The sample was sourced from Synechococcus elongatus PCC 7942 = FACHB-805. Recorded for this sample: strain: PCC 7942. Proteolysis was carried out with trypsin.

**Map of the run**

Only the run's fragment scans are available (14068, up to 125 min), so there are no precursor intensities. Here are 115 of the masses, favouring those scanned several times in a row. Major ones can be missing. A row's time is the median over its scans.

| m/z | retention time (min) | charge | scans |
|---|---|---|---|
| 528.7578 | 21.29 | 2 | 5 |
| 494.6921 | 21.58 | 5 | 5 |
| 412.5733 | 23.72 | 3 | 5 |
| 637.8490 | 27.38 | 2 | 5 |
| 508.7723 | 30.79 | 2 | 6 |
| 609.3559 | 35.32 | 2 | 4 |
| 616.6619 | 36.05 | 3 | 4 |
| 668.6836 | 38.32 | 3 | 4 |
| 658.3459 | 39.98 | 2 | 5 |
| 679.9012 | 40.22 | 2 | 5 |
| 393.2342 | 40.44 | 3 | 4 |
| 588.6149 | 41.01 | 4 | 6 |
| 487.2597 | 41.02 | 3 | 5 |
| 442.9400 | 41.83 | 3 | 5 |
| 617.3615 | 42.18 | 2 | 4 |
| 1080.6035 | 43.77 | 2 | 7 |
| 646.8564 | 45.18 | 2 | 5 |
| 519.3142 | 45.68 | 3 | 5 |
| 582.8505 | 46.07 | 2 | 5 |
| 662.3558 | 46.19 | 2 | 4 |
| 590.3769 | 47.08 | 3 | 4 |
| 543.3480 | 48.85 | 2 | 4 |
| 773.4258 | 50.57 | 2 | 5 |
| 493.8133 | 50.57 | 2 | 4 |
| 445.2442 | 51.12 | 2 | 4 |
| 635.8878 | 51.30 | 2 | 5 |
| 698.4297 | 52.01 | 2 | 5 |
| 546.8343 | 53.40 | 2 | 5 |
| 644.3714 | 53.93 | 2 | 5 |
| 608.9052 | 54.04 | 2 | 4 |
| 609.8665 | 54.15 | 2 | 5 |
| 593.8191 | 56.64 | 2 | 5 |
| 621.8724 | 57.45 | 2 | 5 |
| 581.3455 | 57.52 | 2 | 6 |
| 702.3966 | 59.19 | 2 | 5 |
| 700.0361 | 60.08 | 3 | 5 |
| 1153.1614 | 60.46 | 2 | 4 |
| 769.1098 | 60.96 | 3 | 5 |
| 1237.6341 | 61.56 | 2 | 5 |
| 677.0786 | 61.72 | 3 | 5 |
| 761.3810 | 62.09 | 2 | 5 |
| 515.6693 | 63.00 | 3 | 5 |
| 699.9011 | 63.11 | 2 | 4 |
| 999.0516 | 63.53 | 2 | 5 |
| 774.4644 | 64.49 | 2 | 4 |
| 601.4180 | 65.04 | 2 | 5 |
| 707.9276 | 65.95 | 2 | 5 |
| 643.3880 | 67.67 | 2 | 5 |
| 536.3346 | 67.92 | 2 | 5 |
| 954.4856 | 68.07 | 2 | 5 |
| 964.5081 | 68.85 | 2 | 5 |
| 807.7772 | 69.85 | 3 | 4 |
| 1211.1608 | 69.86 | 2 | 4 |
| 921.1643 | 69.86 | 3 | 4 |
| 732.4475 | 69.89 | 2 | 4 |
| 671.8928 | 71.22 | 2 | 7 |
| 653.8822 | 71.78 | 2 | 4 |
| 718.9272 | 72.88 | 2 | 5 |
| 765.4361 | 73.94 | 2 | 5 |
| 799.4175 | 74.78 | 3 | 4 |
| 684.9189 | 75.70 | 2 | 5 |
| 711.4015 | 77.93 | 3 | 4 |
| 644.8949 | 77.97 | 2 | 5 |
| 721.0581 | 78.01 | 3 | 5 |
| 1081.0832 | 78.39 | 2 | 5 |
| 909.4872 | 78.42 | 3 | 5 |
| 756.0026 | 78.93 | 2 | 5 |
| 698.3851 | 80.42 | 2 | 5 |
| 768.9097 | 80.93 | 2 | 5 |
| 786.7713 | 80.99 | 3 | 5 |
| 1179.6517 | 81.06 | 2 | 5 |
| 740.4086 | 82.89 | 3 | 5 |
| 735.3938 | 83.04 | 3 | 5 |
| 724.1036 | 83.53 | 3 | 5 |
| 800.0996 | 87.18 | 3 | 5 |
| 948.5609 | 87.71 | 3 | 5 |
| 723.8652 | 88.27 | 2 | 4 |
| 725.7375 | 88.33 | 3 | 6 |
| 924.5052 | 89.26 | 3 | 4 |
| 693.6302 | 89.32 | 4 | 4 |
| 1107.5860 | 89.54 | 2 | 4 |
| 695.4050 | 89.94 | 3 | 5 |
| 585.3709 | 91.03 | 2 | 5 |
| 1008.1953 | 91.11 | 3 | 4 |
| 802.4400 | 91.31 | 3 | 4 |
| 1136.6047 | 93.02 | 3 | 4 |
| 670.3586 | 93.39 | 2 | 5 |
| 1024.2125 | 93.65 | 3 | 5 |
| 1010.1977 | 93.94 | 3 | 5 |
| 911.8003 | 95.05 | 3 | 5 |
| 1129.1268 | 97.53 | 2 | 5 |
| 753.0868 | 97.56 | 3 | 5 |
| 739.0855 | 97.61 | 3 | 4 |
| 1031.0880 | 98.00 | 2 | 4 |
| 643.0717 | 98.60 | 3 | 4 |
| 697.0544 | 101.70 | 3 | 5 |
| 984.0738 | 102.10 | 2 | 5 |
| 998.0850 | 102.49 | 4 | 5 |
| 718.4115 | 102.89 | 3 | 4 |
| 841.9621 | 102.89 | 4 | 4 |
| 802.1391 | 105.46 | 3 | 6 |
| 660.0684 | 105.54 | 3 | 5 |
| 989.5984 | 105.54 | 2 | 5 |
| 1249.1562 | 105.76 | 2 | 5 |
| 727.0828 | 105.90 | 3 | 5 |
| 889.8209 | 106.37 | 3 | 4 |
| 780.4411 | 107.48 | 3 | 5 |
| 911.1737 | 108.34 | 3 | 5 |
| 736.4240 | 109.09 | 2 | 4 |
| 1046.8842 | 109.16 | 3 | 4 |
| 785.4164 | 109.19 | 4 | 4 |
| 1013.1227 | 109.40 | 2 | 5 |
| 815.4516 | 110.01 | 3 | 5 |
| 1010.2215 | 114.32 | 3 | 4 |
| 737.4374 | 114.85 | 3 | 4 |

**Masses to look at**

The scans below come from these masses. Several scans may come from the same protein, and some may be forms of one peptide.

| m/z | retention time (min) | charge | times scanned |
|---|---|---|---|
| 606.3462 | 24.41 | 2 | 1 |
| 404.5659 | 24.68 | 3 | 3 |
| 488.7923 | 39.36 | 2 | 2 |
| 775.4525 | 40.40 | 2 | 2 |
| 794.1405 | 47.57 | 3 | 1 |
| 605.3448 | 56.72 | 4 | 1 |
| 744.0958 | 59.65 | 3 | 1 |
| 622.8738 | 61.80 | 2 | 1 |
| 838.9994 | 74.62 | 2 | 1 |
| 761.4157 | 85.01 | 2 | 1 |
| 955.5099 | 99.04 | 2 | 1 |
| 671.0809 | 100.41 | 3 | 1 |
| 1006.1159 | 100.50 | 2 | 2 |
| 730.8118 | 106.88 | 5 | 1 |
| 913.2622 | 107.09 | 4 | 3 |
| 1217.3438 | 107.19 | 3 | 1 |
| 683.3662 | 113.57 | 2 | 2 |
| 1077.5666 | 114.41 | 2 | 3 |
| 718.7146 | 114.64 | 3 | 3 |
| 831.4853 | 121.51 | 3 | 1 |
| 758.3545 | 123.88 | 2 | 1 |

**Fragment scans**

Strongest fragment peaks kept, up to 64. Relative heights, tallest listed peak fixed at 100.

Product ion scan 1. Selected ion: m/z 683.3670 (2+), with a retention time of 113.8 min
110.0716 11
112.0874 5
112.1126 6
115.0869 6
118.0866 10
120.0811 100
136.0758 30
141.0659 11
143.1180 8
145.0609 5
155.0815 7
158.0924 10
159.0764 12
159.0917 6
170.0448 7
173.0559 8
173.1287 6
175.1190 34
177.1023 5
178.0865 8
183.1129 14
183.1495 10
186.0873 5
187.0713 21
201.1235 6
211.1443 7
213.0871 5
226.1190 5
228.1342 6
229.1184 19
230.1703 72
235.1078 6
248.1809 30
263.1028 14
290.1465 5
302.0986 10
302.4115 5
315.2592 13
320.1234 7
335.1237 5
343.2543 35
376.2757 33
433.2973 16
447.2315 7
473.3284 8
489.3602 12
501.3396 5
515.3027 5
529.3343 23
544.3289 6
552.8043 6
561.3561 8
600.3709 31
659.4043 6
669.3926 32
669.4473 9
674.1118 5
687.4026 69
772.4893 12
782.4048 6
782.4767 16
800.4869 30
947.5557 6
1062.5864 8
Putative peptide: [TMT6plex]-LWASLFDGEV (0.99)
Source protein: DUF3038 domain-containing protein (Synpcc7942_2455, Q31KD4)
Matched peaks:
* 118.0866 = y1
* 343.2543 = b1
* 529.3343 = b2
* 600.3709 = b3
* 687.4026 = b4
* 800.4869 = b5
* 947.5557 = b6
* 1062.5864 = b7
* 229.1184 = y2-18
* 669.3926 = b4-18
* 782.4767 = b5-18
* 315.2592 = a1
* 501.3396 = a2
* 659.4043 = a4
* 772.4893 = a5
* 141.0659 = int. AS-18
* 145.0609 = int. DG-28
* 159.0764 = int. AS
* 173.0559 = int. DG
* 173.1287 = int. SL-28
* 183.1129 = int. SL-18
* 187.0713 = int. GE
* 201.1235 = int. SL
* 235.1078 = int. FD-28
* 263.1028 = int. FD
* 302.0986 = int. DGE
* 320.1234 = int. FDG
* 120.0811 = imm(F)
* 159.0917 = imm(W)
* 230.1703 = intact tag

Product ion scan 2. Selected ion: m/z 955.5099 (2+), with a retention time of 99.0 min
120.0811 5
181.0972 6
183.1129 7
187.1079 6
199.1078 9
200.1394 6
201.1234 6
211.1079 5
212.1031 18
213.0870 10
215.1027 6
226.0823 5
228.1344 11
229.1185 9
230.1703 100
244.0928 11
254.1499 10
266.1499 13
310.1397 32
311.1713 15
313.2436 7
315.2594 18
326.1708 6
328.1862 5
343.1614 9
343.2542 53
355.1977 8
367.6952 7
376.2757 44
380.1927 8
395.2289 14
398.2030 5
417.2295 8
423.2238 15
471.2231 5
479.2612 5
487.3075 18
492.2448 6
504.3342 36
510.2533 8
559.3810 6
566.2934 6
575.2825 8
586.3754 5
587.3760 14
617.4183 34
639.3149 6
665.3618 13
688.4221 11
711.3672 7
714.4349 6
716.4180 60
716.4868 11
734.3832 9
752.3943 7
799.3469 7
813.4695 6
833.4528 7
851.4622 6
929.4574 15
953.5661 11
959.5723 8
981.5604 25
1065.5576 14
Putative peptide: [TMT6plex]-LPFEPPAPPDLSSSNL (0.90)
Source protein: Ribosomal silencing factor RsfS (rsfS, Q31RX3)
Matched peaks:
* 929.4574 = y9
* 343.2542 = b1
* 587.3760 = b3
* 716.4180 = b4
* 813.4695 = b5
* 981.5604 = b7
* 228.1344 = y2-18
* 229.1185 = y2-17
* 315.2594 = a1
* 559.3810 = a3
* 688.4221 = a4
* 953.5661 = a7
* 266.1499 = int. PPA
* 310.1397 = int. PPD
* 326.1708 = int. PDL
* 423.2238 = int. PPDL
* 471.2231 = int. PFEP
* 510.2533 = int. PPDLS
* 575.2825 = int. PPAPPD
* 639.3149 = int. PFEPPA
* 120.0811 = imm(F)
* 230.1703 = intact tag

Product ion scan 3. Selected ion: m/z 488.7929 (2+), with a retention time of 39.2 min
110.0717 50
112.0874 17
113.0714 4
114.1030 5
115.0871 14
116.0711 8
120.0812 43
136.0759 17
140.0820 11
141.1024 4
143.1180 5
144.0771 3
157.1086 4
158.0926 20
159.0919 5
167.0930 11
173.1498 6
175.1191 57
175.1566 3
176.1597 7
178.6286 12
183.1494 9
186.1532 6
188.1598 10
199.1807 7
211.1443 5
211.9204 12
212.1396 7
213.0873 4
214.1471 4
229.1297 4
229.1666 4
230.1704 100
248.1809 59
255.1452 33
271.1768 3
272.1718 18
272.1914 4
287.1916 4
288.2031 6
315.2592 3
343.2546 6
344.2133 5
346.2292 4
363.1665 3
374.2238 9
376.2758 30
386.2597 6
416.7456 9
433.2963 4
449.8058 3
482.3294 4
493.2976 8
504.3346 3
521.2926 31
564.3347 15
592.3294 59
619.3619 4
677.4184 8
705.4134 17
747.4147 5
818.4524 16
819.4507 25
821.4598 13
Putative peptide: [TMT6plex]-GSFALPR (0.99)
Source protein: Uncharacterized protein (Synpcc7942_0317, Q31RH0)
Matched peaks:
* 175.1191 = y1
* 272.1718 = y2
* 287.1916 = b1
* 374.2238 = b2
* 521.2926 = b3
* 592.3294 = b4
* 705.4134 = b5
* 157.1086 = y1-18
* 158.0926 = y1-17
* 255.1452 = y2-17
* 346.2292 = a2
* 493.2976 = a3
* 564.3347 = a4
* 677.4184 = a5
* 112.0874 = imm(R-17)
* 120.0812 = imm(F)
* 230.1704 = intact tag

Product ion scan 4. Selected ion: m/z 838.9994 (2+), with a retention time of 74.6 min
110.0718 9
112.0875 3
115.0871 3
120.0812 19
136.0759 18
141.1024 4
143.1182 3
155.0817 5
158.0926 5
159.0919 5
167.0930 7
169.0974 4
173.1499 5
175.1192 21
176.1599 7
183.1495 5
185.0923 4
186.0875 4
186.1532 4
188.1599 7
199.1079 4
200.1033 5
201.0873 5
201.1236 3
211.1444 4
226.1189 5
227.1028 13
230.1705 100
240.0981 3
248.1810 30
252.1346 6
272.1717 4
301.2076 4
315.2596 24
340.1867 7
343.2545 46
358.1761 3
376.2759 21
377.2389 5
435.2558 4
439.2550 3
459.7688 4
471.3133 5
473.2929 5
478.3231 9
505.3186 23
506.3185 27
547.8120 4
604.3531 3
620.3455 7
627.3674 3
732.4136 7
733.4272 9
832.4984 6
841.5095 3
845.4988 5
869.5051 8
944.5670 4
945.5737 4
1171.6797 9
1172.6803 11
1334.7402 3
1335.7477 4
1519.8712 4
Putative peptide: [TMT6plex]-LYPEIVLDEK[TMT6plex] (0.99)
Source protein: Restriction endonuclease type IV Mrr domain-containing protein (Synpcc7942_0760, Q31Q77)
Matched peaks:
* 376.2759 = y1
* 505.3186 = y2
* 620.3455 = y3
* 733.4272 = y4
* 832.4984 = y5
* 945.5737 = y6
* 473.2929 = y6^2
* 1171.6797 = y8
* 1334.7402 = y9
* 343.2545 = b1
* 506.3185 = b2
* 732.4136 = b4
* 845.4988 = b5
* 944.5670 = b6
* 1172.6803 = b8
* 315.2596 = a1
* 478.3231 = a2
* 340.1867 = int. PEI
* 439.2550 = int. PEIV
* 136.0759 = imm(Y)
* 230.1705 = intact tag
* 1335.7477 = y9 M+1

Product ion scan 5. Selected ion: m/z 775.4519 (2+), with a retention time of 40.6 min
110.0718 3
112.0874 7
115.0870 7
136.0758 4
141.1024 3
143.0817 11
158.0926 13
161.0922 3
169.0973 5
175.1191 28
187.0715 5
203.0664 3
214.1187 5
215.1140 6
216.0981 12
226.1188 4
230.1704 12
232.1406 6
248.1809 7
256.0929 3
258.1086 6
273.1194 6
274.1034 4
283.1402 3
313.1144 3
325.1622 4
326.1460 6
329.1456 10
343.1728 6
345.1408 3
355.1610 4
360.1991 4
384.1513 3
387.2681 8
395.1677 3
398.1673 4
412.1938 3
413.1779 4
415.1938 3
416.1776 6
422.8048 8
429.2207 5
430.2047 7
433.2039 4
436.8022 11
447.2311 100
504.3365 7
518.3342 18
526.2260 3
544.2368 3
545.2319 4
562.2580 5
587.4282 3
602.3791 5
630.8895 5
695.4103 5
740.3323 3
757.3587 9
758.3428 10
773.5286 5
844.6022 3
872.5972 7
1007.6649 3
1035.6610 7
Putative peptide: [TMT6plex]-K[TMT6plex]VSVYPAGEAA (0.99)
Source protein: Large ribosomal subunit protein bL27 (rpmA, Q9Z3H6)
Matched peaks:
* 161.0922 = y2
* 587.4282 = b1
* 773.5286 = b3
* 872.5972 = b4
* 1035.6610 = b5
* 518.3342 = b5^2
* 602.3791 = b7^2
* 630.8895 = b8^2
* 695.4103 = b9^2
* 143.0817 = y2-18
* 329.1456 = y4-18
* 844.6022 = a4
* 1007.6649 = a5
* 136.0758 = imm(Y)
* 230.1704 = intact tag

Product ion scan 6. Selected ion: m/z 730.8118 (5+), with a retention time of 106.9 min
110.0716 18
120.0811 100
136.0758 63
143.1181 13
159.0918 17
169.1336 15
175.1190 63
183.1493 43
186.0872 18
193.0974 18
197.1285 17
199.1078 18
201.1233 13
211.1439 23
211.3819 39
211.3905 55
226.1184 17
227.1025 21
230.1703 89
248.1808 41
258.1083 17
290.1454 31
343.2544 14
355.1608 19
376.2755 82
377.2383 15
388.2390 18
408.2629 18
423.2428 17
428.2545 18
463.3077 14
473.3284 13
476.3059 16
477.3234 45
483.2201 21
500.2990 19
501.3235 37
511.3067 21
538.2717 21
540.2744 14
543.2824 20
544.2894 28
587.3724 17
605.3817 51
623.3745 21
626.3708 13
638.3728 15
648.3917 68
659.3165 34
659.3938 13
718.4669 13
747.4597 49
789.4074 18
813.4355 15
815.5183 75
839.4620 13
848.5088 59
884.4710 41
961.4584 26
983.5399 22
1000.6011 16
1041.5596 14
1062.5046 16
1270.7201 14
Putative peptide: [TMT6plex]-SAIFVTPEQQPIAEAAIAAAAQELGQPIQTK[TMT6plex] (0.90)
Source protein: Peptide methionine sulfoxide reductase MsrA (msrA, Q31KF3)
Matched peaks:
* 376.2755 = y1
* 477.3234 = y2
* 605.3817 = y3
* 718.4669 = y4
* 815.5183 = y5
* 408.2629 = y5^2
* 1000.6011 = y7
* 388.2390 = b2
* 501.3235 = b3
* 648.3917 = b4
* 747.4597 = b5
* 848.5088 = b6
* 587.3724 = y3-18
* 473.3284 = a3
* 355.1608 = int. PEQ
* 483.2201 = int. PEQQ
* 120.0811 = imm(F)
* 230.1703 = intact tag

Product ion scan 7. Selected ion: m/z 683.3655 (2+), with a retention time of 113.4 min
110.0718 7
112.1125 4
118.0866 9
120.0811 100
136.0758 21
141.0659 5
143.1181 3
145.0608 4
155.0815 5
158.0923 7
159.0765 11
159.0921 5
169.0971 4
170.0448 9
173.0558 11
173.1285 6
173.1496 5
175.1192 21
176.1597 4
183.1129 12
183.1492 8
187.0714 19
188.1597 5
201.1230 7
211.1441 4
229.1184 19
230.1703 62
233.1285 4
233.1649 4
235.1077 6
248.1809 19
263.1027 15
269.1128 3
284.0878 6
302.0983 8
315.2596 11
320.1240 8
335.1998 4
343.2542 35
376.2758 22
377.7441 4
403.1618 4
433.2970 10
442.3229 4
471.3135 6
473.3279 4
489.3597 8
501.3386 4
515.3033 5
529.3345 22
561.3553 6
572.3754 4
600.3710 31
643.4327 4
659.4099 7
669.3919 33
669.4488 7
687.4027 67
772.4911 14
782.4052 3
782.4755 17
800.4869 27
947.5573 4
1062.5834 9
Same precursor as scan 1 and at about the same time. Recurring here: scan 1's b1, b2, b3, b4, b5, b6, b7 and y1.
Putative peptide: [TMT6plex]-LWASLFDGEV (0.99)
Source protein: DUF3038 domain-containing protein (Synpcc7942_2455, Q31KD4)
Matched peaks:
* 118.0866 = y1
* 343.2542 = b1
* 529.3345 = b2
* 600.3710 = b3
* 687.4027 = b4
* 800.4869 = b5
* 947.5573 = b6
* 1062.5834 = b7
* 229.1184 = y2-18
* 669.3919 = b4-18
* 782.4755 = b5-18
* 315.2596 = a1
* 501.3386 = a2
* 572.3754 = a3
* 659.4099 = a4
* 772.4911 = a5
* 141.0659 = int. AS-18
* 145.0608 = int. DG-28
* 159.0765 = int. AS
* 173.0558 = int. DG
* 173.1285 = int. SL-28
* 183.1129 = int. SL-18
* 187.0714 = int. GE
* 201.1230 = int. SL
* 235.1077 = int. FD-28
* 263.1027 = int. FD
* 284.0878 = int. DGE-18
* 302.0983 = int. DGE
* 320.1240 = int. FDG
* 120.0811 = imm(F)
* 159.0921 = imm(W)
* 230.1703 = intact tag

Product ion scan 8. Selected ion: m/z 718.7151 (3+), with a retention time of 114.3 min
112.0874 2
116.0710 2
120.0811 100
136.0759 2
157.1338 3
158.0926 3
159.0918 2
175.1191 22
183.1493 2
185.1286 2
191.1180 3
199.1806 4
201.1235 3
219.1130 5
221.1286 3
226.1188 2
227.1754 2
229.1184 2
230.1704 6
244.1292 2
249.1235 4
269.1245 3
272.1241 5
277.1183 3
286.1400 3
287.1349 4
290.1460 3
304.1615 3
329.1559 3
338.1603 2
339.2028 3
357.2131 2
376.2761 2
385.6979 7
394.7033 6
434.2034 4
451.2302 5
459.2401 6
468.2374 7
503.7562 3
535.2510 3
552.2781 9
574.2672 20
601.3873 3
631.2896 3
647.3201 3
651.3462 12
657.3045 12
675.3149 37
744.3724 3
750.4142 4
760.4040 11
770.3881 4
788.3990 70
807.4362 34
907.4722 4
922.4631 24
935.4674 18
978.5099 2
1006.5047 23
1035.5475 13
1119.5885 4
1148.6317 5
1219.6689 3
Putative peptide: [TMT6plex]-GGDDTLFALIDGVVTFER (0.99)
Source protein: Large ribosomal subunit protein bL27 (rpmA, Q9Z3H6)
Matched peaks:
* 175.1191 = y1
* 304.1615 = y2
* 451.2302 = y3
* 226.1188 = y3^2
* 552.2781 = y4
* 651.3462 = y5
* 750.4142 = y6
* 807.4362 = y7
* 922.4631 = y8
* 1035.5475 = y9
* 1148.6317 = y10
* 1219.6689 = y11
* 459.2401 = b3
* 574.2672 = b4
* 675.3149 = b5
* 788.3990 = b6
* 935.4674 = b7
* 1006.5047 = b8
* 1119.5885 = b9
* 158.0926 = y1-17
* 287.1349 = y2-17
* 434.2034 = y3-17
* 535.2510 = y4-17
* 657.3045 = b5-18
* 770.3881 = b6-18
* 647.3201 = a5
* 760.4040 = a6
* 907.4722 = a7
* 978.5099 = a8
* 157.1338 = int. AL-28
* 185.1286 = int. AL
* 191.1180 = int. FA-28
* 199.1806 = int. LI-28
* 201.1235 = int. VT
* 219.1130 = int. FA
* 221.1286 = int. TF-28
* 227.1754 = int. LI
* 229.1184 = int. ID
* 249.1235 = int. TF
* 272.1241 = int. DGV
* 277.1183 = int. FE
* 286.1400 = int. IDG
* 357.2131 = int. GVVT
* 112.0874 = imm(R-17)
* 120.0811 = imm(F)
* 230.1704 = intact tag

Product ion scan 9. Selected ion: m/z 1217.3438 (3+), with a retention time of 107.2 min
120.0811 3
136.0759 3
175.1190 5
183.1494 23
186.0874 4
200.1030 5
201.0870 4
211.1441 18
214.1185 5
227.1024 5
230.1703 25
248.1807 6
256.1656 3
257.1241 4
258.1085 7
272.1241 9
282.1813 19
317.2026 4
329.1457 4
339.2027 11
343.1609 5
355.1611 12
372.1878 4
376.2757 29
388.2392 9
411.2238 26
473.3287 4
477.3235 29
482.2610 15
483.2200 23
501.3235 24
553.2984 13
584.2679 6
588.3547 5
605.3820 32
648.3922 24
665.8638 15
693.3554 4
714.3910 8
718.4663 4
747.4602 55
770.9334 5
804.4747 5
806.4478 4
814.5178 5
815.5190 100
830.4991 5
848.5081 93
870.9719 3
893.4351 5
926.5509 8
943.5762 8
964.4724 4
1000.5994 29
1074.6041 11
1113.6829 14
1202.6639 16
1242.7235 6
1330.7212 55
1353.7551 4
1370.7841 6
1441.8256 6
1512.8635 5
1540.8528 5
The same neutral mass as scan 6, in a different charge state and at about the same time. Shared peaks include that scan's b5, b6, y1, y2, y3, y4, y5 and y7.
Putative peptide: [TMT6plex]-SAIFVTPEQQPIAEAAIAAAAQELGQPIQTK[TMT6plex] (0.99)
Source protein: Peptide methionine sulfoxide reductase MsrA (msrA, Q31KF3)
Matched peaks:
* 376.2757 = y1
* 477.3235 = y2
* 605.3820 = y3
* 718.4663 = y4
* 815.5190 = y5
* 943.5762 = y6
* 1000.5994 = y7
* 1113.6829 = y8
* 1242.7235 = y9
* 1370.7841 = y10
* 1441.8256 = y11
* 1512.8635 = y12
* 317.2026 = b1
* 388.2392 = b2
* 501.3235 = b3
* 648.3922 = b4
* 747.4602 = b5
* 848.5081 = b6
* 1074.6041 = b8
* 1202.6639 = b9
* 1330.7212 = b10
* 1540.8528 = b12
* 588.3547 = y3-17
* 926.5509 = y6-17
* 1353.7551 = y10-17
* 830.4991 = b6-18
* 473.3287 = a3
* 183.1494 = int. PI-28
* 186.0874 = int. GQ
* 200.1030 = int. AQ
* 201.0870 = int. AE
* 211.1441 = int. PI
* 214.1185 = int. AAA
* 227.1024 = int. PE
* 256.1656 = int. AAI
* 257.1241 = int. QQ
* 258.1085 = int. EQ
* 272.1241 = int. AEA
* 282.1813 = int. PIA
* 329.1457 = int. AQE
* 339.2027 = int. QPI
* 343.1609 = int. AEAA
* 355.1611 = int. PEQ
* 411.2238 = int. PIAE
* 482.2610 = int. PIAEA
* 483.2200 = int. PEQQ
* 553.2984 = int. PIAEAA
* 693.3554 = int. PEQQPI
* 120.0811 = imm(F)
* 230.1703 = intact tag

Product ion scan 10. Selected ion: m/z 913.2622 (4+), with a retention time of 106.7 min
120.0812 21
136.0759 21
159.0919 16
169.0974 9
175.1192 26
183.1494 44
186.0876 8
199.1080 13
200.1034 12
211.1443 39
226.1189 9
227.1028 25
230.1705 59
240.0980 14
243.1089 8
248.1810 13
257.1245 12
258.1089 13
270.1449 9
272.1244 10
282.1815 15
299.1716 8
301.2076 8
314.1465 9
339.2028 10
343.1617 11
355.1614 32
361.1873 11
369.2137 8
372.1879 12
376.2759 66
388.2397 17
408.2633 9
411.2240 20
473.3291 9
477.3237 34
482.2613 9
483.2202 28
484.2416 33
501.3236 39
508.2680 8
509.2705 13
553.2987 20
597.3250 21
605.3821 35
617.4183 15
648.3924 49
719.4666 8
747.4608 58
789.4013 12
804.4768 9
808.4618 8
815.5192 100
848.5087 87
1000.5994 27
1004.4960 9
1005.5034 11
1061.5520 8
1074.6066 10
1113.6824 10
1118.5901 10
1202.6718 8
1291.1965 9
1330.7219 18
The same neutral mass as scan 6, at another charge and at about the same time. Shared peaks include scan 6's b5, b6, y1, y2, y3, y5, y5^2 and y7.
Putative peptide: [TMT6plex]-SAIFVTPEQQPIAEAAIAAAAQELGQPIQTK[TMT6plex] (0.90)
Source protein: Peptide methionine sulfoxide reductase MsrA (msrA, Q31KF3)
Matched peaks:
* 376.2759 = y1
* 477.3237 = y2
* 605.3821 = y3
* 815.5192 = y5
* 408.2633 = y5^2
* 1000.5994 = y7
* 1113.6824 = y8
* 388.2397 = b2
* 501.3236 = b3
* 648.3924 = b4
* 747.4608 = b5
* 848.5087 = b6
* 1074.6066 = b8
* 1202.6718 = b9
* 1330.7219 = b10
* 473.3291 = a3
* 719.4666 = a5
* 183.1494 = int. PI-28
* 186.0876 = int. GQ
* 199.1080 = int. TP
* 200.1034 = int. AQ
* 211.1443 = int. PI
* 226.1189 = int. QP
* 227.1028 = int. PE
* 240.0980 = int. EQ-18
* 257.1245 = int. QQ
* 258.1089 = int. EQ
* 272.1244 = int. AEA
* 282.1815 = int. PIA
* 299.1716 = int. LGQ
* 339.2028 = int. QPI
* 343.1617 = int. AEAA
* 355.1614 = int. PEQ
* 411.2240 = int. PIAE
* 482.2613 = int. PIAEA
* 483.2202 = int. PEQQ
* 553.2987 = int. PIAEAA
* 120.0812 = imm(F)
* 230.1705 = intact tag

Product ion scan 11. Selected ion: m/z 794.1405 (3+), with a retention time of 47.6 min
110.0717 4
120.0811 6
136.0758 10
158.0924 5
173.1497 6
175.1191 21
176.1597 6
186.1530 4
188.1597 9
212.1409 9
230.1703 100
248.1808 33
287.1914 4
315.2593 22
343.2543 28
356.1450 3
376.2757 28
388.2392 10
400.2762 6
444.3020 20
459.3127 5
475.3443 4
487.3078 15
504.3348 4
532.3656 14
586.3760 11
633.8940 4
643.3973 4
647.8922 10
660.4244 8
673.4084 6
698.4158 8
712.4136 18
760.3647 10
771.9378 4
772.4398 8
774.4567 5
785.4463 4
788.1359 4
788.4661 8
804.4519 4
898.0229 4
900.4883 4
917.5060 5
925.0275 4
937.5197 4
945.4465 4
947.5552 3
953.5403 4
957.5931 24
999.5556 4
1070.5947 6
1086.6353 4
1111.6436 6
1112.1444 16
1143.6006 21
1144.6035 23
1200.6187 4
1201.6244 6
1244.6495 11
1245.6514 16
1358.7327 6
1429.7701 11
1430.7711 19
Putative peptide: [TMT6plex]-GTVVSTYK[TMT6plex]EPSLQGVK[TMT6plex] (0.99)
Source protein: Carboxysome shell vertex protein CcmL (ccmL, Q03512)
Matched peaks:
* 376.2757 = y1
* 475.3443 = y2
* 532.3656 = y3
* 660.4244 = y4
* 957.5931 = y7
* 1086.6353 = y8
* 898.0229 = y12^2
* 947.5552 = y13^2
* 287.1914 = b1
* 388.2392 = b2
* 487.3078 = b3
* 586.3760 = b4
* 673.4084 = b5
* 774.4567 = b6
* 937.5197 = b7
* 647.8922 = b8^2
* 712.4136 = b9^2
* 804.4519 = b11^2
* 925.0275 = b13^2
* 953.5403 = b14^2
* 643.3973 = y4-17
* 459.3127 = a3
* 788.1359 = p-18^3
* 788.4661 = p-17^3
* 136.0758 = imm(Y)
* 230.1703 = intact tag
Probably co-isolated: [TMT6plex]-ITPEETVAIQTR (2+), giving y1 175.1191, b2 444.3020, b6 900.4883, y8 917.5060, b7 999.5556, b8 1070.5947, y10 1143.6006, y11 1244.6495

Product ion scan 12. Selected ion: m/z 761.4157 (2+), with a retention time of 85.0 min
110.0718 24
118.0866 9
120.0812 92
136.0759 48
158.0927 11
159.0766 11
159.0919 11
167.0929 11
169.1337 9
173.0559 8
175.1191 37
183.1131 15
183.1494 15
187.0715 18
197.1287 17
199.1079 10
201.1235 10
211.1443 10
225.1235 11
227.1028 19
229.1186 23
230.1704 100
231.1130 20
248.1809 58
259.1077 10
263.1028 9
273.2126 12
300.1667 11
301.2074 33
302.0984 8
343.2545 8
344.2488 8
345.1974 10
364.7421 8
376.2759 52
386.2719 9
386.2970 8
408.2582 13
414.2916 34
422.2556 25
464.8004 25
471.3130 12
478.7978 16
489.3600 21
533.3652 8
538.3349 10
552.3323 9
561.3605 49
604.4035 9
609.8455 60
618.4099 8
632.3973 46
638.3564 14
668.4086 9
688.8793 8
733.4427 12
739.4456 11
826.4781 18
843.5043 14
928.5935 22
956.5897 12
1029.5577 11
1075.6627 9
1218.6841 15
Relative to scan 1, the neutral mass is about 156.10 Da heavier. Shared peaks include scan 1's y1. Moved by the same mass: scan 1's b4 to 843.5043 (b5 here), b5 to 956.5897 (b6 here), b7 to 1218.6841 (b8 here).
Putative peptide: [TMT6plex]-RLWASLFDGEV (0.99)
Source protein: DUF3038 domain-containing protein (Synpcc7942_2455, Q31KD4)
Matched peaks:
* 118.0866 = y1
* 386.2719 = b1
* 843.5043 = b5
* 422.2556 = b5^2
* 956.5897 = b6
* 478.7978 = b6^2
* 552.3323 = b7^2
* 1218.6841 = b8
* 609.8455 = b8^2
* 638.3564 = b9^2
* 229.1186 = y2-18
* 668.4086 = b3-17
* 739.4456 = b4-17
* 826.4781 = b5-17
* 928.5935 = a6
* 302.0984 = int. DGE
* 120.0812 = imm(F)
* 159.0919 = imm(W)
* 230.1704 = intact tag

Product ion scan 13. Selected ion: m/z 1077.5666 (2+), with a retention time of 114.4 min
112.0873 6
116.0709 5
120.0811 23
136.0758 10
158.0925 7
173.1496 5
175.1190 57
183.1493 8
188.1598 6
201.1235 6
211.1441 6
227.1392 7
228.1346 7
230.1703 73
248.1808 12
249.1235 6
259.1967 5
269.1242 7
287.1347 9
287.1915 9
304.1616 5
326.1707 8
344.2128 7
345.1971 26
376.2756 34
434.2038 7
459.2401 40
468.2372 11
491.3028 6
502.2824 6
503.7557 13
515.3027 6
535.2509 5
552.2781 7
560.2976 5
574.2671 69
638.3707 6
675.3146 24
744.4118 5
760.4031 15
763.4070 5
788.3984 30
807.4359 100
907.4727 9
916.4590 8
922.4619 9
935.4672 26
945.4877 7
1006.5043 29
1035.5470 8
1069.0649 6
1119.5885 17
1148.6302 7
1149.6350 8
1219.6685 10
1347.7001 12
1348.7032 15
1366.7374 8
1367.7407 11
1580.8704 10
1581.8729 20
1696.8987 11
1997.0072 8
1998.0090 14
The same neutral mass as scan 8, in a different charge state and at about the same time. The peaks in common include that scan's y1, y2, y4, y7, y8, y9, y10 and y11.
Putative peptide: [TMT6plex]-GGDDTLFALIDGVVTFER (0.99)
Source protein: Large ribosomal subunit protein bL27 (rpmA, Q9Z3H6)
Matched peaks:
* 175.1190 = y1
* 304.1616 = y2
* 552.2781 = y4
* 807.4359 = y7
* 922.4619 = y8
* 1035.5470 = y9
* 1148.6302 = y10
* 1219.6685 = y11
* 1366.7374 = y12
* 1580.8704 = y14
* 287.1915 = b1
* 344.2128 = b2
* 459.2401 = b3
* 574.2671 = b4
* 675.3146 = b5
* 788.3984 = b6
* 935.4672 = b7
* 1006.5043 = b8
* 1119.5885 = b9
* 1347.7001 = b11
* 158.0925 = y1-17
* 287.1347 = y2-17
* 434.2038 = y3-17
* 535.2509 = y4-17
* 259.1967 = a1
* 760.4031 = a6
* 907.4727 = a7
* 201.1235 = int. VT
* 249.1235 = int. TF
* 112.0873 = imm(R-17)
* 120.0811 = imm(F)
* 230.1703 = intact tag
* 1149.6350 = y10 M+1
* 1348.7032 = b11 M+1
* 1367.7407 = y12 M+1

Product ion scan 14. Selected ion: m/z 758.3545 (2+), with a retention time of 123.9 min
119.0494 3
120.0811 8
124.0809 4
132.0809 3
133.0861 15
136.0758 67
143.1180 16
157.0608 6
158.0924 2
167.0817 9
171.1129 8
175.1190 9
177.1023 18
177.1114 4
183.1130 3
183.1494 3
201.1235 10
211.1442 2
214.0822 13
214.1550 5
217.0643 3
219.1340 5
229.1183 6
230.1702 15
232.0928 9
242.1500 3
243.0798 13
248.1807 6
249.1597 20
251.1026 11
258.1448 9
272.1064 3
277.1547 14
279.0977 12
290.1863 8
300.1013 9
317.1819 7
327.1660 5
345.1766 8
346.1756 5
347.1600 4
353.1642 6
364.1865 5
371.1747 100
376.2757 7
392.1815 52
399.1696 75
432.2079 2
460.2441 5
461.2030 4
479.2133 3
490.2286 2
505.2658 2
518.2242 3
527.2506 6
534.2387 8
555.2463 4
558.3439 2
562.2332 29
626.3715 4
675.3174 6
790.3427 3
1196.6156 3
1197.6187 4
Putative peptide: no peptide assigned

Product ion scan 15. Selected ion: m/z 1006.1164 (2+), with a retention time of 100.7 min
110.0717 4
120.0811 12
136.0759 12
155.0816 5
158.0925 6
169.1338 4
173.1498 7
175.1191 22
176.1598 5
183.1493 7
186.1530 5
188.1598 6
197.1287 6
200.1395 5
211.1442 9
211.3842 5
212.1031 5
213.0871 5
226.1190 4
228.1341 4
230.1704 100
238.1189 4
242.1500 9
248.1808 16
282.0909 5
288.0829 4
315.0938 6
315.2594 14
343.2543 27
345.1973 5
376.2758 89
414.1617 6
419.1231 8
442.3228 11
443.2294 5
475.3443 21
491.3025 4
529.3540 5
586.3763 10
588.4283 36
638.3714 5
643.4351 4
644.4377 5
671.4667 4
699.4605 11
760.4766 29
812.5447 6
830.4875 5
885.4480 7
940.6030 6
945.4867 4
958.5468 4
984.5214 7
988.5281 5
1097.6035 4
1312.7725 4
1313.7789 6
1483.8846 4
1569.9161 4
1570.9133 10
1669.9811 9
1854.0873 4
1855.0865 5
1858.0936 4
Putative peptide: [TMT6plex]-LVSGILQIQPLFNIAR (0.99)
Source protein: Methyltransferase domain-containing protein (Synpcc7942_2054, Q31LI5)
Matched peaks:
* 175.1191 = y1
* 830.4875 = y7
* 958.5468 = y8
* 1312.7725 = y11
* 1569.9161 = y14
* 343.2543 = b1
* 442.3228 = b2
* 529.3540 = b3
* 586.3763 = b4
* 699.4605 = b5
* 812.5447 = b6
* 940.6030 = b7
* 158.0925 = y1-17
* 315.2594 = a1
* 671.4667 = a5
* 120.0811 = imm(F)
* 230.1704 = intact tag
* 1313.7789 = y11 M+1

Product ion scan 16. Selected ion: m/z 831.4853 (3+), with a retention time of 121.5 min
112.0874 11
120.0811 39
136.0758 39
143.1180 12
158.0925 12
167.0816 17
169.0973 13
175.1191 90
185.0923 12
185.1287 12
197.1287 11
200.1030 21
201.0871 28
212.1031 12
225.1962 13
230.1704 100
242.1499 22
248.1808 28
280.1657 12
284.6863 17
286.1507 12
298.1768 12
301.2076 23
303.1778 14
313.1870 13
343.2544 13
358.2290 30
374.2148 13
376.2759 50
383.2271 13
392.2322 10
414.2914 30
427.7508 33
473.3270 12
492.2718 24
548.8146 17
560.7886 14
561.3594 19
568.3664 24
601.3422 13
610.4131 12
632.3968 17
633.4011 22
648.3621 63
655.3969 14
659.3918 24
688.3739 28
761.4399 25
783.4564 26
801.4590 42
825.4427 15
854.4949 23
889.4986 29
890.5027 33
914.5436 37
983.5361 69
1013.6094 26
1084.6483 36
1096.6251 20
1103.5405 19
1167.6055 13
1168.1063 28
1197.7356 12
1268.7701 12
Putative peptide: [TMT6plex]-QPLSQAEIQAIAVLISNLAQR (0.99)
Source protein: DUF3038 domain-containing protein (Synpcc7942_2455, Q31KD4)
Matched peaks:
* 175.1191 = y1
* 303.1778 = y2
* 374.2148 = y3
* 601.3422 = y5
* 688.3739 = y6
* 801.4590 = y7
* 914.5436 = y8
* 1013.6094 = y9
* 1084.6483 = y10
* 1197.7356 = y11
* 1268.7701 = y12
* 358.2290 = b1
* 568.3664 = b3
* 655.3969 = b4
* 783.4564 = b5
* 854.4949 = b6
* 983.5361 = b7
* 1096.6251 = b8
* 158.0925 = y1-17
* 286.1507 = y2-17
* 392.2322 = y7-18^2
* 280.1657 = int. PLS-18
* 298.1768 = int. PLS
* 313.1870 = int. IQA
* 112.0874 = imm(R-17)
* 230.1704 = intact tag

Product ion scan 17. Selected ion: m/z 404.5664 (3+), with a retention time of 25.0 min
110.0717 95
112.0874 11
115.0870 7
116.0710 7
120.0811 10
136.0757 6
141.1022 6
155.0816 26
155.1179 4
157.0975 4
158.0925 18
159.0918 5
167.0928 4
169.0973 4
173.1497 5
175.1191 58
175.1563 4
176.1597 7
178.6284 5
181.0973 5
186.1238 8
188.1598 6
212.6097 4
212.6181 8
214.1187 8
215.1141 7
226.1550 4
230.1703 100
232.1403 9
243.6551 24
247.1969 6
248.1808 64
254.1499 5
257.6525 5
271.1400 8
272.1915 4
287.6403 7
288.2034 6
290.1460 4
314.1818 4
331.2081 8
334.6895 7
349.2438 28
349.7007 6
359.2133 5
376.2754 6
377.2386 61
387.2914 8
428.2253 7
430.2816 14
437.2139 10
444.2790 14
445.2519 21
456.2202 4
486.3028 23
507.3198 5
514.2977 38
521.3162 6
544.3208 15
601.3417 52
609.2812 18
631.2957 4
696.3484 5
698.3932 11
Putative peptide: [TMT6plex]-FHPGVNVGR (0.99)
Source protein: Large ribosomal subunit protein bL27 (rpmA, Q9Z3H6)
Matched peaks:
* 175.1191 = y1
* 232.1403 = y2
* 331.2081 = y3
* 445.2519 = y4
* 544.3208 = y5
* 601.3417 = y6
* 698.3932 = y7
* 349.7007 = y7^2
* 377.2386 = b1
* 514.2977 = b2
* 257.6525 = b2^2
* 334.6895 = b4^2
* 158.0925 = y1-17
* 215.1141 = y2-17
* 314.1818 = y3-17
* 428.2253 = y4-17
* 349.2438 = a1
* 486.3028 = a2
* 155.0816 = int. PG
* 157.0975 = int. GV
* 186.1238 = int. VN-28
* 214.1187 = int. VN
* 254.1499 = int. PGV
* 271.1400 = int. GVN
* 110.0717 = imm(H)
* 112.0874 = imm(R-17)
* 120.0811 = imm(F)
* 230.1703 = intact tag

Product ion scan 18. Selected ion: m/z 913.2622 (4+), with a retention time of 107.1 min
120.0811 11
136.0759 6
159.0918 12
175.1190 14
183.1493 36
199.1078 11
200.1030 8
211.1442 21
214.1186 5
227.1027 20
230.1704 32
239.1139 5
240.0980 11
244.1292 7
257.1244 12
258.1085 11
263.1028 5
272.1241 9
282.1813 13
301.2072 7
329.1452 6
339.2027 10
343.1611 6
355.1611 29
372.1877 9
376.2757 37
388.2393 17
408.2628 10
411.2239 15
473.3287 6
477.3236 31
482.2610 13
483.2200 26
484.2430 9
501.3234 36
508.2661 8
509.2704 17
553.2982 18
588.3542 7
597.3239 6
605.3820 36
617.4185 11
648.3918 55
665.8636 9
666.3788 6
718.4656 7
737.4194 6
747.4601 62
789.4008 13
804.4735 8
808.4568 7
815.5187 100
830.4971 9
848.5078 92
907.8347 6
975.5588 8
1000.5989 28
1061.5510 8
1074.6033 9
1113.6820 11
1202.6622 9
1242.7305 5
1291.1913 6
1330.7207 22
The same precursor as scan 10 and at about the same time. Shared peaks include that scan's b10, y1, y2, y3, y5, y5^2, y7 and y8.
Putative peptide: [TMT6plex]-SAIFVTPEQQPIAEAAIAAAAQELGQPIQTK[TMT6plex] (0.99)
Source protein: Peptide methionine sulfoxide reductase MsrA (msrA, Q31KF3)
Matched peaks:
* 376.2757 = y1
* 477.3236 = y2
* 605.3820 = y3
* 718.4656 = y4
* 815.5187 = y5
* 408.2628 = y5^2
* 1000.5989 = y7
* 1113.6820 = y8
* 1242.7305 = y9
* 388.2393 = b2
* 501.3234 = b3
* 648.3918 = b4
* 747.4601 = b5
* 848.5078 = b6
* 1074.6033 = b8
* 1202.6622 = b9
* 1330.7207 = b10
* 588.3542 = y3-17
* 830.4971 = b6-18
* 473.3287 = a3
* 183.1493 = int. PI-28
* 199.1078 = int. TP
* 200.1030 = int. AQ
* 211.1442 = int. PI
* 214.1186 = int. AAA
* 227.1027 = int. PE
* 240.0980 = int. EQ-18
* 257.1244 = int. QQ
* 258.1085 = int. EQ
* 272.1241 = int. AEA
* 282.1813 = int. PIA
* 329.1452 = int. AQE
* 339.2027 = int. QPI
* 343.1611 = int. AEAA
* 355.1611 = int. PEQ
* 411.2239 = int. PIAE
* 482.2610 = int. PIAEA
* 483.2200 = int. PEQQ
* 553.2982 = int. PIAEAA
* 120.0811 = imm(F)
* 230.1704 = intact tag

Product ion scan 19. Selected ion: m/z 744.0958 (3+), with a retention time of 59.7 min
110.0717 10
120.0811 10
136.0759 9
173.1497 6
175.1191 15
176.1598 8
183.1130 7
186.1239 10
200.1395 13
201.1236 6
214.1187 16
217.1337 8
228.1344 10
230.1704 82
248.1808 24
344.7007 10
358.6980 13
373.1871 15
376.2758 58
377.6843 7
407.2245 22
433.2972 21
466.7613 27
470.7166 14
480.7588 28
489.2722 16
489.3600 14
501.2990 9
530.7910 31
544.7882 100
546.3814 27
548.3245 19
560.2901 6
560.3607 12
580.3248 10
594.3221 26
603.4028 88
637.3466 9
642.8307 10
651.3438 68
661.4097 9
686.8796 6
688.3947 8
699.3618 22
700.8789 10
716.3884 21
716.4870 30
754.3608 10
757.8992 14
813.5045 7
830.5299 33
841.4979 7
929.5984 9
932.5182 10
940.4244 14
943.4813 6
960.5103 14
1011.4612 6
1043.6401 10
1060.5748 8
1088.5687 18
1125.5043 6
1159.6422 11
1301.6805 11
Putative peptide: [TMT6plex]-RDSQPFQVNVNLGGLK[TMT6plex] (0.99)
Source protein: Uncharacterized protein (Synpcc7942_0317, Q31RH0)
Matched peaks:
* 376.2758 = y1
* 489.3600 = y2
* 546.3814 = y3
* 603.4028 = y4
* 716.4870 = y5
* 830.5299 = y6
* 929.5984 = y7
* 1043.6401 = y8
* 548.3245 = y13^3
* 501.2990 = b2
* 716.3884 = b4
* 358.6980 = b4^2
* 407.2245 = b5^2
* 960.5103 = b6
* 480.7588 = b6^2
* 1088.5687 = b7
* 544.7882 = b7^2
* 594.3221 = b8^2
* 1301.6805 = b9
* 651.3438 = b9^2
* 700.8789 = b10^2
* 757.8992 = b11^2
* 813.5045 = y6-17
* 699.3618 = b4-17
* 943.4813 = b6-17
* 642.8307 = b9-17^2
* 688.3947 = a4
* 932.5182 = a6
* 1060.5748 = a7
* 186.1239 = int. VN-28
* 200.1395 = int. QV-28
* 214.1187 = int. VN
* 228.1344 = int. QV
* 373.1871 = int. QPF
* 120.0811 = imm(F)
* 230.1704 = intact tag

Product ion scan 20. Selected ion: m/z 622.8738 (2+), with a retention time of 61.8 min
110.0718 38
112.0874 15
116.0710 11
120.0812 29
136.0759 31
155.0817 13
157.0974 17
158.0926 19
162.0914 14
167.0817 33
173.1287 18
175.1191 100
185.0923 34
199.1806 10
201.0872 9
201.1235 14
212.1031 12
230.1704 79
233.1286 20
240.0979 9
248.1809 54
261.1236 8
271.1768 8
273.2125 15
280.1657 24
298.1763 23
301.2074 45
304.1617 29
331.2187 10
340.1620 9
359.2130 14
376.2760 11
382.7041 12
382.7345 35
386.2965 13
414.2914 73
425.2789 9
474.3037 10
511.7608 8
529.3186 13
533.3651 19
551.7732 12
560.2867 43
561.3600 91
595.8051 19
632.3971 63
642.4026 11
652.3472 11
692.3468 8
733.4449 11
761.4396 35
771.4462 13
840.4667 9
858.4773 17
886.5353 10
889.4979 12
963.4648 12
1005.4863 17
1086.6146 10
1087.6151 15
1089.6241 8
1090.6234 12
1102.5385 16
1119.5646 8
Putative peptide: [TMT6plex]-ELGLESVLR (0.99)
Source protein: DUF3038 domain-containing protein (Synpcc7942_2455, Q31KD4)
Matched peaks:
* 175.1191 = y1
* 474.3037 = y4
* 886.5353 = y8
* 359.2130 = b1
* 529.3186 = b3
* 642.4026 = b4
* 771.4462 = b5
* 858.4773 = b6
* 158.0926 = y1-17
* 271.1768 = y2-17
* 840.4667 = b6-18
* 331.2187 = a1
* 112.0874 = imm(R-17)
* 230.1704 = intact tag

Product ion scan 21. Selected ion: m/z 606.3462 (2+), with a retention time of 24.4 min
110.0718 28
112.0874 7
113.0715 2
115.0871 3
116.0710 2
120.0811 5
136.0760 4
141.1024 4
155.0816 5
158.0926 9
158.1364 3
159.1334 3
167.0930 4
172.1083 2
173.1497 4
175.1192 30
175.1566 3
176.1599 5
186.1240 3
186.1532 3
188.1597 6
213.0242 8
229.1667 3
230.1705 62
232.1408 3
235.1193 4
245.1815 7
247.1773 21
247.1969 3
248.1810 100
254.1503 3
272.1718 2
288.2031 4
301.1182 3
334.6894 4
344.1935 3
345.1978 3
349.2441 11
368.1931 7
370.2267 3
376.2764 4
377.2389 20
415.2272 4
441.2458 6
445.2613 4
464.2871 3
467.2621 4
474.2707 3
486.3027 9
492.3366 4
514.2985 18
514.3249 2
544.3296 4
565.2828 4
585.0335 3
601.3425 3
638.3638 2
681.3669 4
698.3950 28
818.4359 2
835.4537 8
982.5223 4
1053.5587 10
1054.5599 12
The same neutral mass as scan 17, in a different charge state. The peaks in common include that scan's b1, b2, b4^2, y1, y2, y6 and y7.
Putative peptide: [TMT6plex]-FHPGVNVGR (0.99)
Source protein: Large ribosomal subunit protein bL27 (rpmA, Q9Z3H6)
Matched peaks:
* 175.1192 = y1
* 232.1408 = y2
* 601.3425 = y6
* 698.3950 = y7
* 835.4537 = y8
* 377.2389 = b1
* 514.2985 = b2
* 334.6894 = b4^2
* 441.2458 = b6^2
* 158.0926 = y1-17
* 681.3669 = y7-17
* 818.4359 = y8-17
* 349.2441 = a1
* 486.3027 = a2
* 254.1503 = int. PGV
* 368.1931 = int. PGVN
* 467.2621 = int. PGVNV
* 110.0718 = imm(H)
* 112.0874 = imm(R-17)
* 120.0811 = imm(F)
* 230.1705 = intact tag

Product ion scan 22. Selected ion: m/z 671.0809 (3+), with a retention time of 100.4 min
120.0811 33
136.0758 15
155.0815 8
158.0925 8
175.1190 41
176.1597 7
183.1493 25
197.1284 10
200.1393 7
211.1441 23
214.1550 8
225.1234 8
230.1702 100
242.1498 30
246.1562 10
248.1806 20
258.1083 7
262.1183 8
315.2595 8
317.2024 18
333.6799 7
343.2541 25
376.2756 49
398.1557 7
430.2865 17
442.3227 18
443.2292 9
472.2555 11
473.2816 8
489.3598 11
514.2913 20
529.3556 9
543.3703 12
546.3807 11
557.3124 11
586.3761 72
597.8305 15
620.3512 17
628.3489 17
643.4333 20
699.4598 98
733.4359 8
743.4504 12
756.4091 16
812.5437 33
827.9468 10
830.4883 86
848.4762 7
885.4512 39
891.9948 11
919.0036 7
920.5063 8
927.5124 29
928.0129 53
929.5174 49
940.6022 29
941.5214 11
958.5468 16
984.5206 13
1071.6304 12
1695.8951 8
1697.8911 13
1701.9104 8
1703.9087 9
Same neutral mass as scan 15, in a different charge state and at about the same time. Shared peaks include that scan's b3, b4, b5, b6, b7, y1, y7 and y8.
Putative peptide: [TMT6plex]-LVSGILQIQPLFNIAR (0.99)
Source protein: Methyltransferase domain-containing protein (Synpcc7942_2054, Q31LI5)
Matched peaks:
* 175.1190 = y1
* 246.1562 = y2
* 473.2816 = y4
* 620.3512 = y5
* 733.4359 = y6
* 830.4883 = y7
* 958.5468 = y8
* 1071.6304 = y9
* 343.2541 = b1
* 442.3227 = b2
* 529.3556 = b3
* 586.3761 = b4
* 699.4598 = b5
* 812.5437 = b6
* 940.6022 = b7
* 158.0925 = y1-17
* 941.5214 = y8-17
* 315.2595 = a1
* 183.1493 = int. PL-28
* 211.1441 = int. PL
* 214.1550 = int. LQ-28
* 242.1498 = int. LQ
* 262.1183 = int. FN
* 472.2555 = int. PLFN
* 120.0811 = imm(F)
* 230.1702 = intact tag

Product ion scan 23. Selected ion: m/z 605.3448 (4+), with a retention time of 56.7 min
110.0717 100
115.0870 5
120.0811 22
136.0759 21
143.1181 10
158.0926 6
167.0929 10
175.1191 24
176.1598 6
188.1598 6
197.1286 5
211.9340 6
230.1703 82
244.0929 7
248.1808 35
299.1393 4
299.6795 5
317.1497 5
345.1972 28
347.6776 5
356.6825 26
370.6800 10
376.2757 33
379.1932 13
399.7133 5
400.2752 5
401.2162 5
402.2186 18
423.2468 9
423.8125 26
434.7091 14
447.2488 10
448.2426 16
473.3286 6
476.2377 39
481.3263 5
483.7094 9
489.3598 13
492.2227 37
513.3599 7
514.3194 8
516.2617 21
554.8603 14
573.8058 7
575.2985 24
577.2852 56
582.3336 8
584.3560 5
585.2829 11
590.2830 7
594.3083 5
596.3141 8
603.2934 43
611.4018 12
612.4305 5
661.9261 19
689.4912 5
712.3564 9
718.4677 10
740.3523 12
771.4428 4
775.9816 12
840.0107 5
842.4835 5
Putative peptide: [TMT6plex]-GDNSHQDLTLFDK[TMT6plex]LK[TMT6plex] (0.99)
Source protein: Restriction endonuclease type IV Mrr domain-containing protein (Synpcc7942_0760, Q31Q77)
Matched peaks:
* 376.2757 = y1
* 489.3598 = y2
* 423.8125 = y3^2
* 481.3263 = y4^2
* 554.8603 = y5^2
* 611.4018 = y6^2
* 661.9261 = y7^2
* 718.4677 = y8^2
* 775.9816 = y9^2
* 840.0107 = y10^2
* 402.2186 = b2
* 516.2617 = b3
* 603.2934 = b4
* 740.3523 = b5
* 370.6800 = b5^2
* 434.7091 = b6^2
* 492.2227 = b7^2
* 585.2829 = b4-18
* 483.7094 = b7-17^2
* 590.2830 = b9-18^2
* 575.2985 = a4
* 712.3564 = a5
* 244.0929 = int. QD
* 110.0717 = imm(H)
* 120.0811 = imm(F)
* 230.1703 = intact tag

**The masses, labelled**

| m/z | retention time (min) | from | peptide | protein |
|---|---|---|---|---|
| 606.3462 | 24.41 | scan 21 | [TMT6plex]-FHPGVNVGR | rpmA |
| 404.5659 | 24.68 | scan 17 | [TMT6plex]-FHPGVNVGR | rpmA |
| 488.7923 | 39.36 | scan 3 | [TMT6plex]-GSFALPR | Uncharacterized protein (Q31RH0) |
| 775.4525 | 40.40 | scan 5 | [TMT6plex]-K[TMT6plex]VSVYPAGEAA | rpmA |
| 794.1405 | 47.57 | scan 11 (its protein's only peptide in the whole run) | [TMT6plex]-GTVVSTYK[TMT6plex]EPSLQGVK[TMT6plex] | ccmL (rests on one peptide) |
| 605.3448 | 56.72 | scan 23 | [TMT6plex]-GDNSHQDLTLFDK[TMT6plex]LK[TMT6plex] | Restriction endonuclease type IV Mrr domain-containing protein (Q31Q77) |
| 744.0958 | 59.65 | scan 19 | [TMT6plex]-RDSQPFQVNVNLGGLK[TMT6plex] | Uncharacterized protein (Q31RH0) |
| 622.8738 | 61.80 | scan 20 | [TMT6plex]-ELGLESVLR | DUF3038 domain-containing protein (Q31KD4) |
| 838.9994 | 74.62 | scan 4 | [TMT6plex]-LYPEIVLDEK[TMT6plex] | Restriction endonuclease type IV Mrr domain-containing protein (Q31Q77) |
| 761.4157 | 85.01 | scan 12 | [TMT6plex]-RLWASLFDGEV | DUF3038 domain-containing protein (Q31KD4) |
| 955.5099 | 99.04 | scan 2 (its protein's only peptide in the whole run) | [TMT6plex]-LPFEPPAPPDLSSSNL | rsfS (rests on one peptide) |
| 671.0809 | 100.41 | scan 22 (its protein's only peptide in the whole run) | [TMT6plex]-LVSGILQIQPLFNIAR | Methyltransferase domain-containing protein (Q31LI5) (rests on one peptide) |
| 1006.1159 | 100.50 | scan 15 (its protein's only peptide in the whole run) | [TMT6plex]-LVSGILQIQPLFNIAR | Methyltransferase domain-containing protein (Q31LI5) (rests on one peptide) |
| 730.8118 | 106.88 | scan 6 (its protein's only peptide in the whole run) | [TMT6plex]-SAIFVTPEQQPIAEAAIAAAAQELGQPIQTK[TMT6plex] | msrA (rests on one peptide) |
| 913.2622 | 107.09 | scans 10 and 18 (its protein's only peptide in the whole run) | [TMT6plex]-SAIFVTPEQQPIAEAAIAAAAQELGQPIQTK[TMT6plex] | msrA (rests on one peptide) |
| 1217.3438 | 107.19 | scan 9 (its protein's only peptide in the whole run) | [TMT6plex]-SAIFVTPEQQPIAEAAIAAAAQELGQPIQTK[TMT6plex] | msrA (rests on one peptide) |
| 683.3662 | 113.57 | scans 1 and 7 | [TMT6plex]-LWASLFDGEV | DUF3038 domain-containing protein (Q31KD4) |
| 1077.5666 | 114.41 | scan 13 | [TMT6plex]-GGDDTLFALIDGVVTFER | rpmA |
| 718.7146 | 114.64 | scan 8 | [TMT6plex]-GGDDTLFALIDGVVTFER | rpmA |
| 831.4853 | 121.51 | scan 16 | [TMT6plex]-QPLSQAEIQAIAVLISNLAQR | DUF3038 domain-containing protein (Q31KD4) |
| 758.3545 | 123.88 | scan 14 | no label | - |

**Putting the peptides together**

- Scans 1, 7, 12, 16 and 20: 4 peptides of DUF3038 domain-containing protein (Synpcc7942_2455, Q31KD4). These scans cover residues 70-78, 99-119 and 200-210 of its 210 residues.
- Scans 3 and 19: 2 peptides of Uncharacterized protein (Synpcc7942_0317, Q31RH0). These scans cover residues 105-111 and 123-138 of its 152 residues.
- Scans 4 and 23: 2 peptides of Restriction endonuclease type IV Mrr domain-containing protein (Synpcc7942_0760, Q31Q77). These scans cover residues 2-26 of its 196 residues.
- Scans 5, 8, 13, 17 and 21: 3 peptides of Large ribosomal subunit protein bL27 (rpmA, Q9Z3H6). These scans cover residues 45-71 and 78-88 of its 88 residues.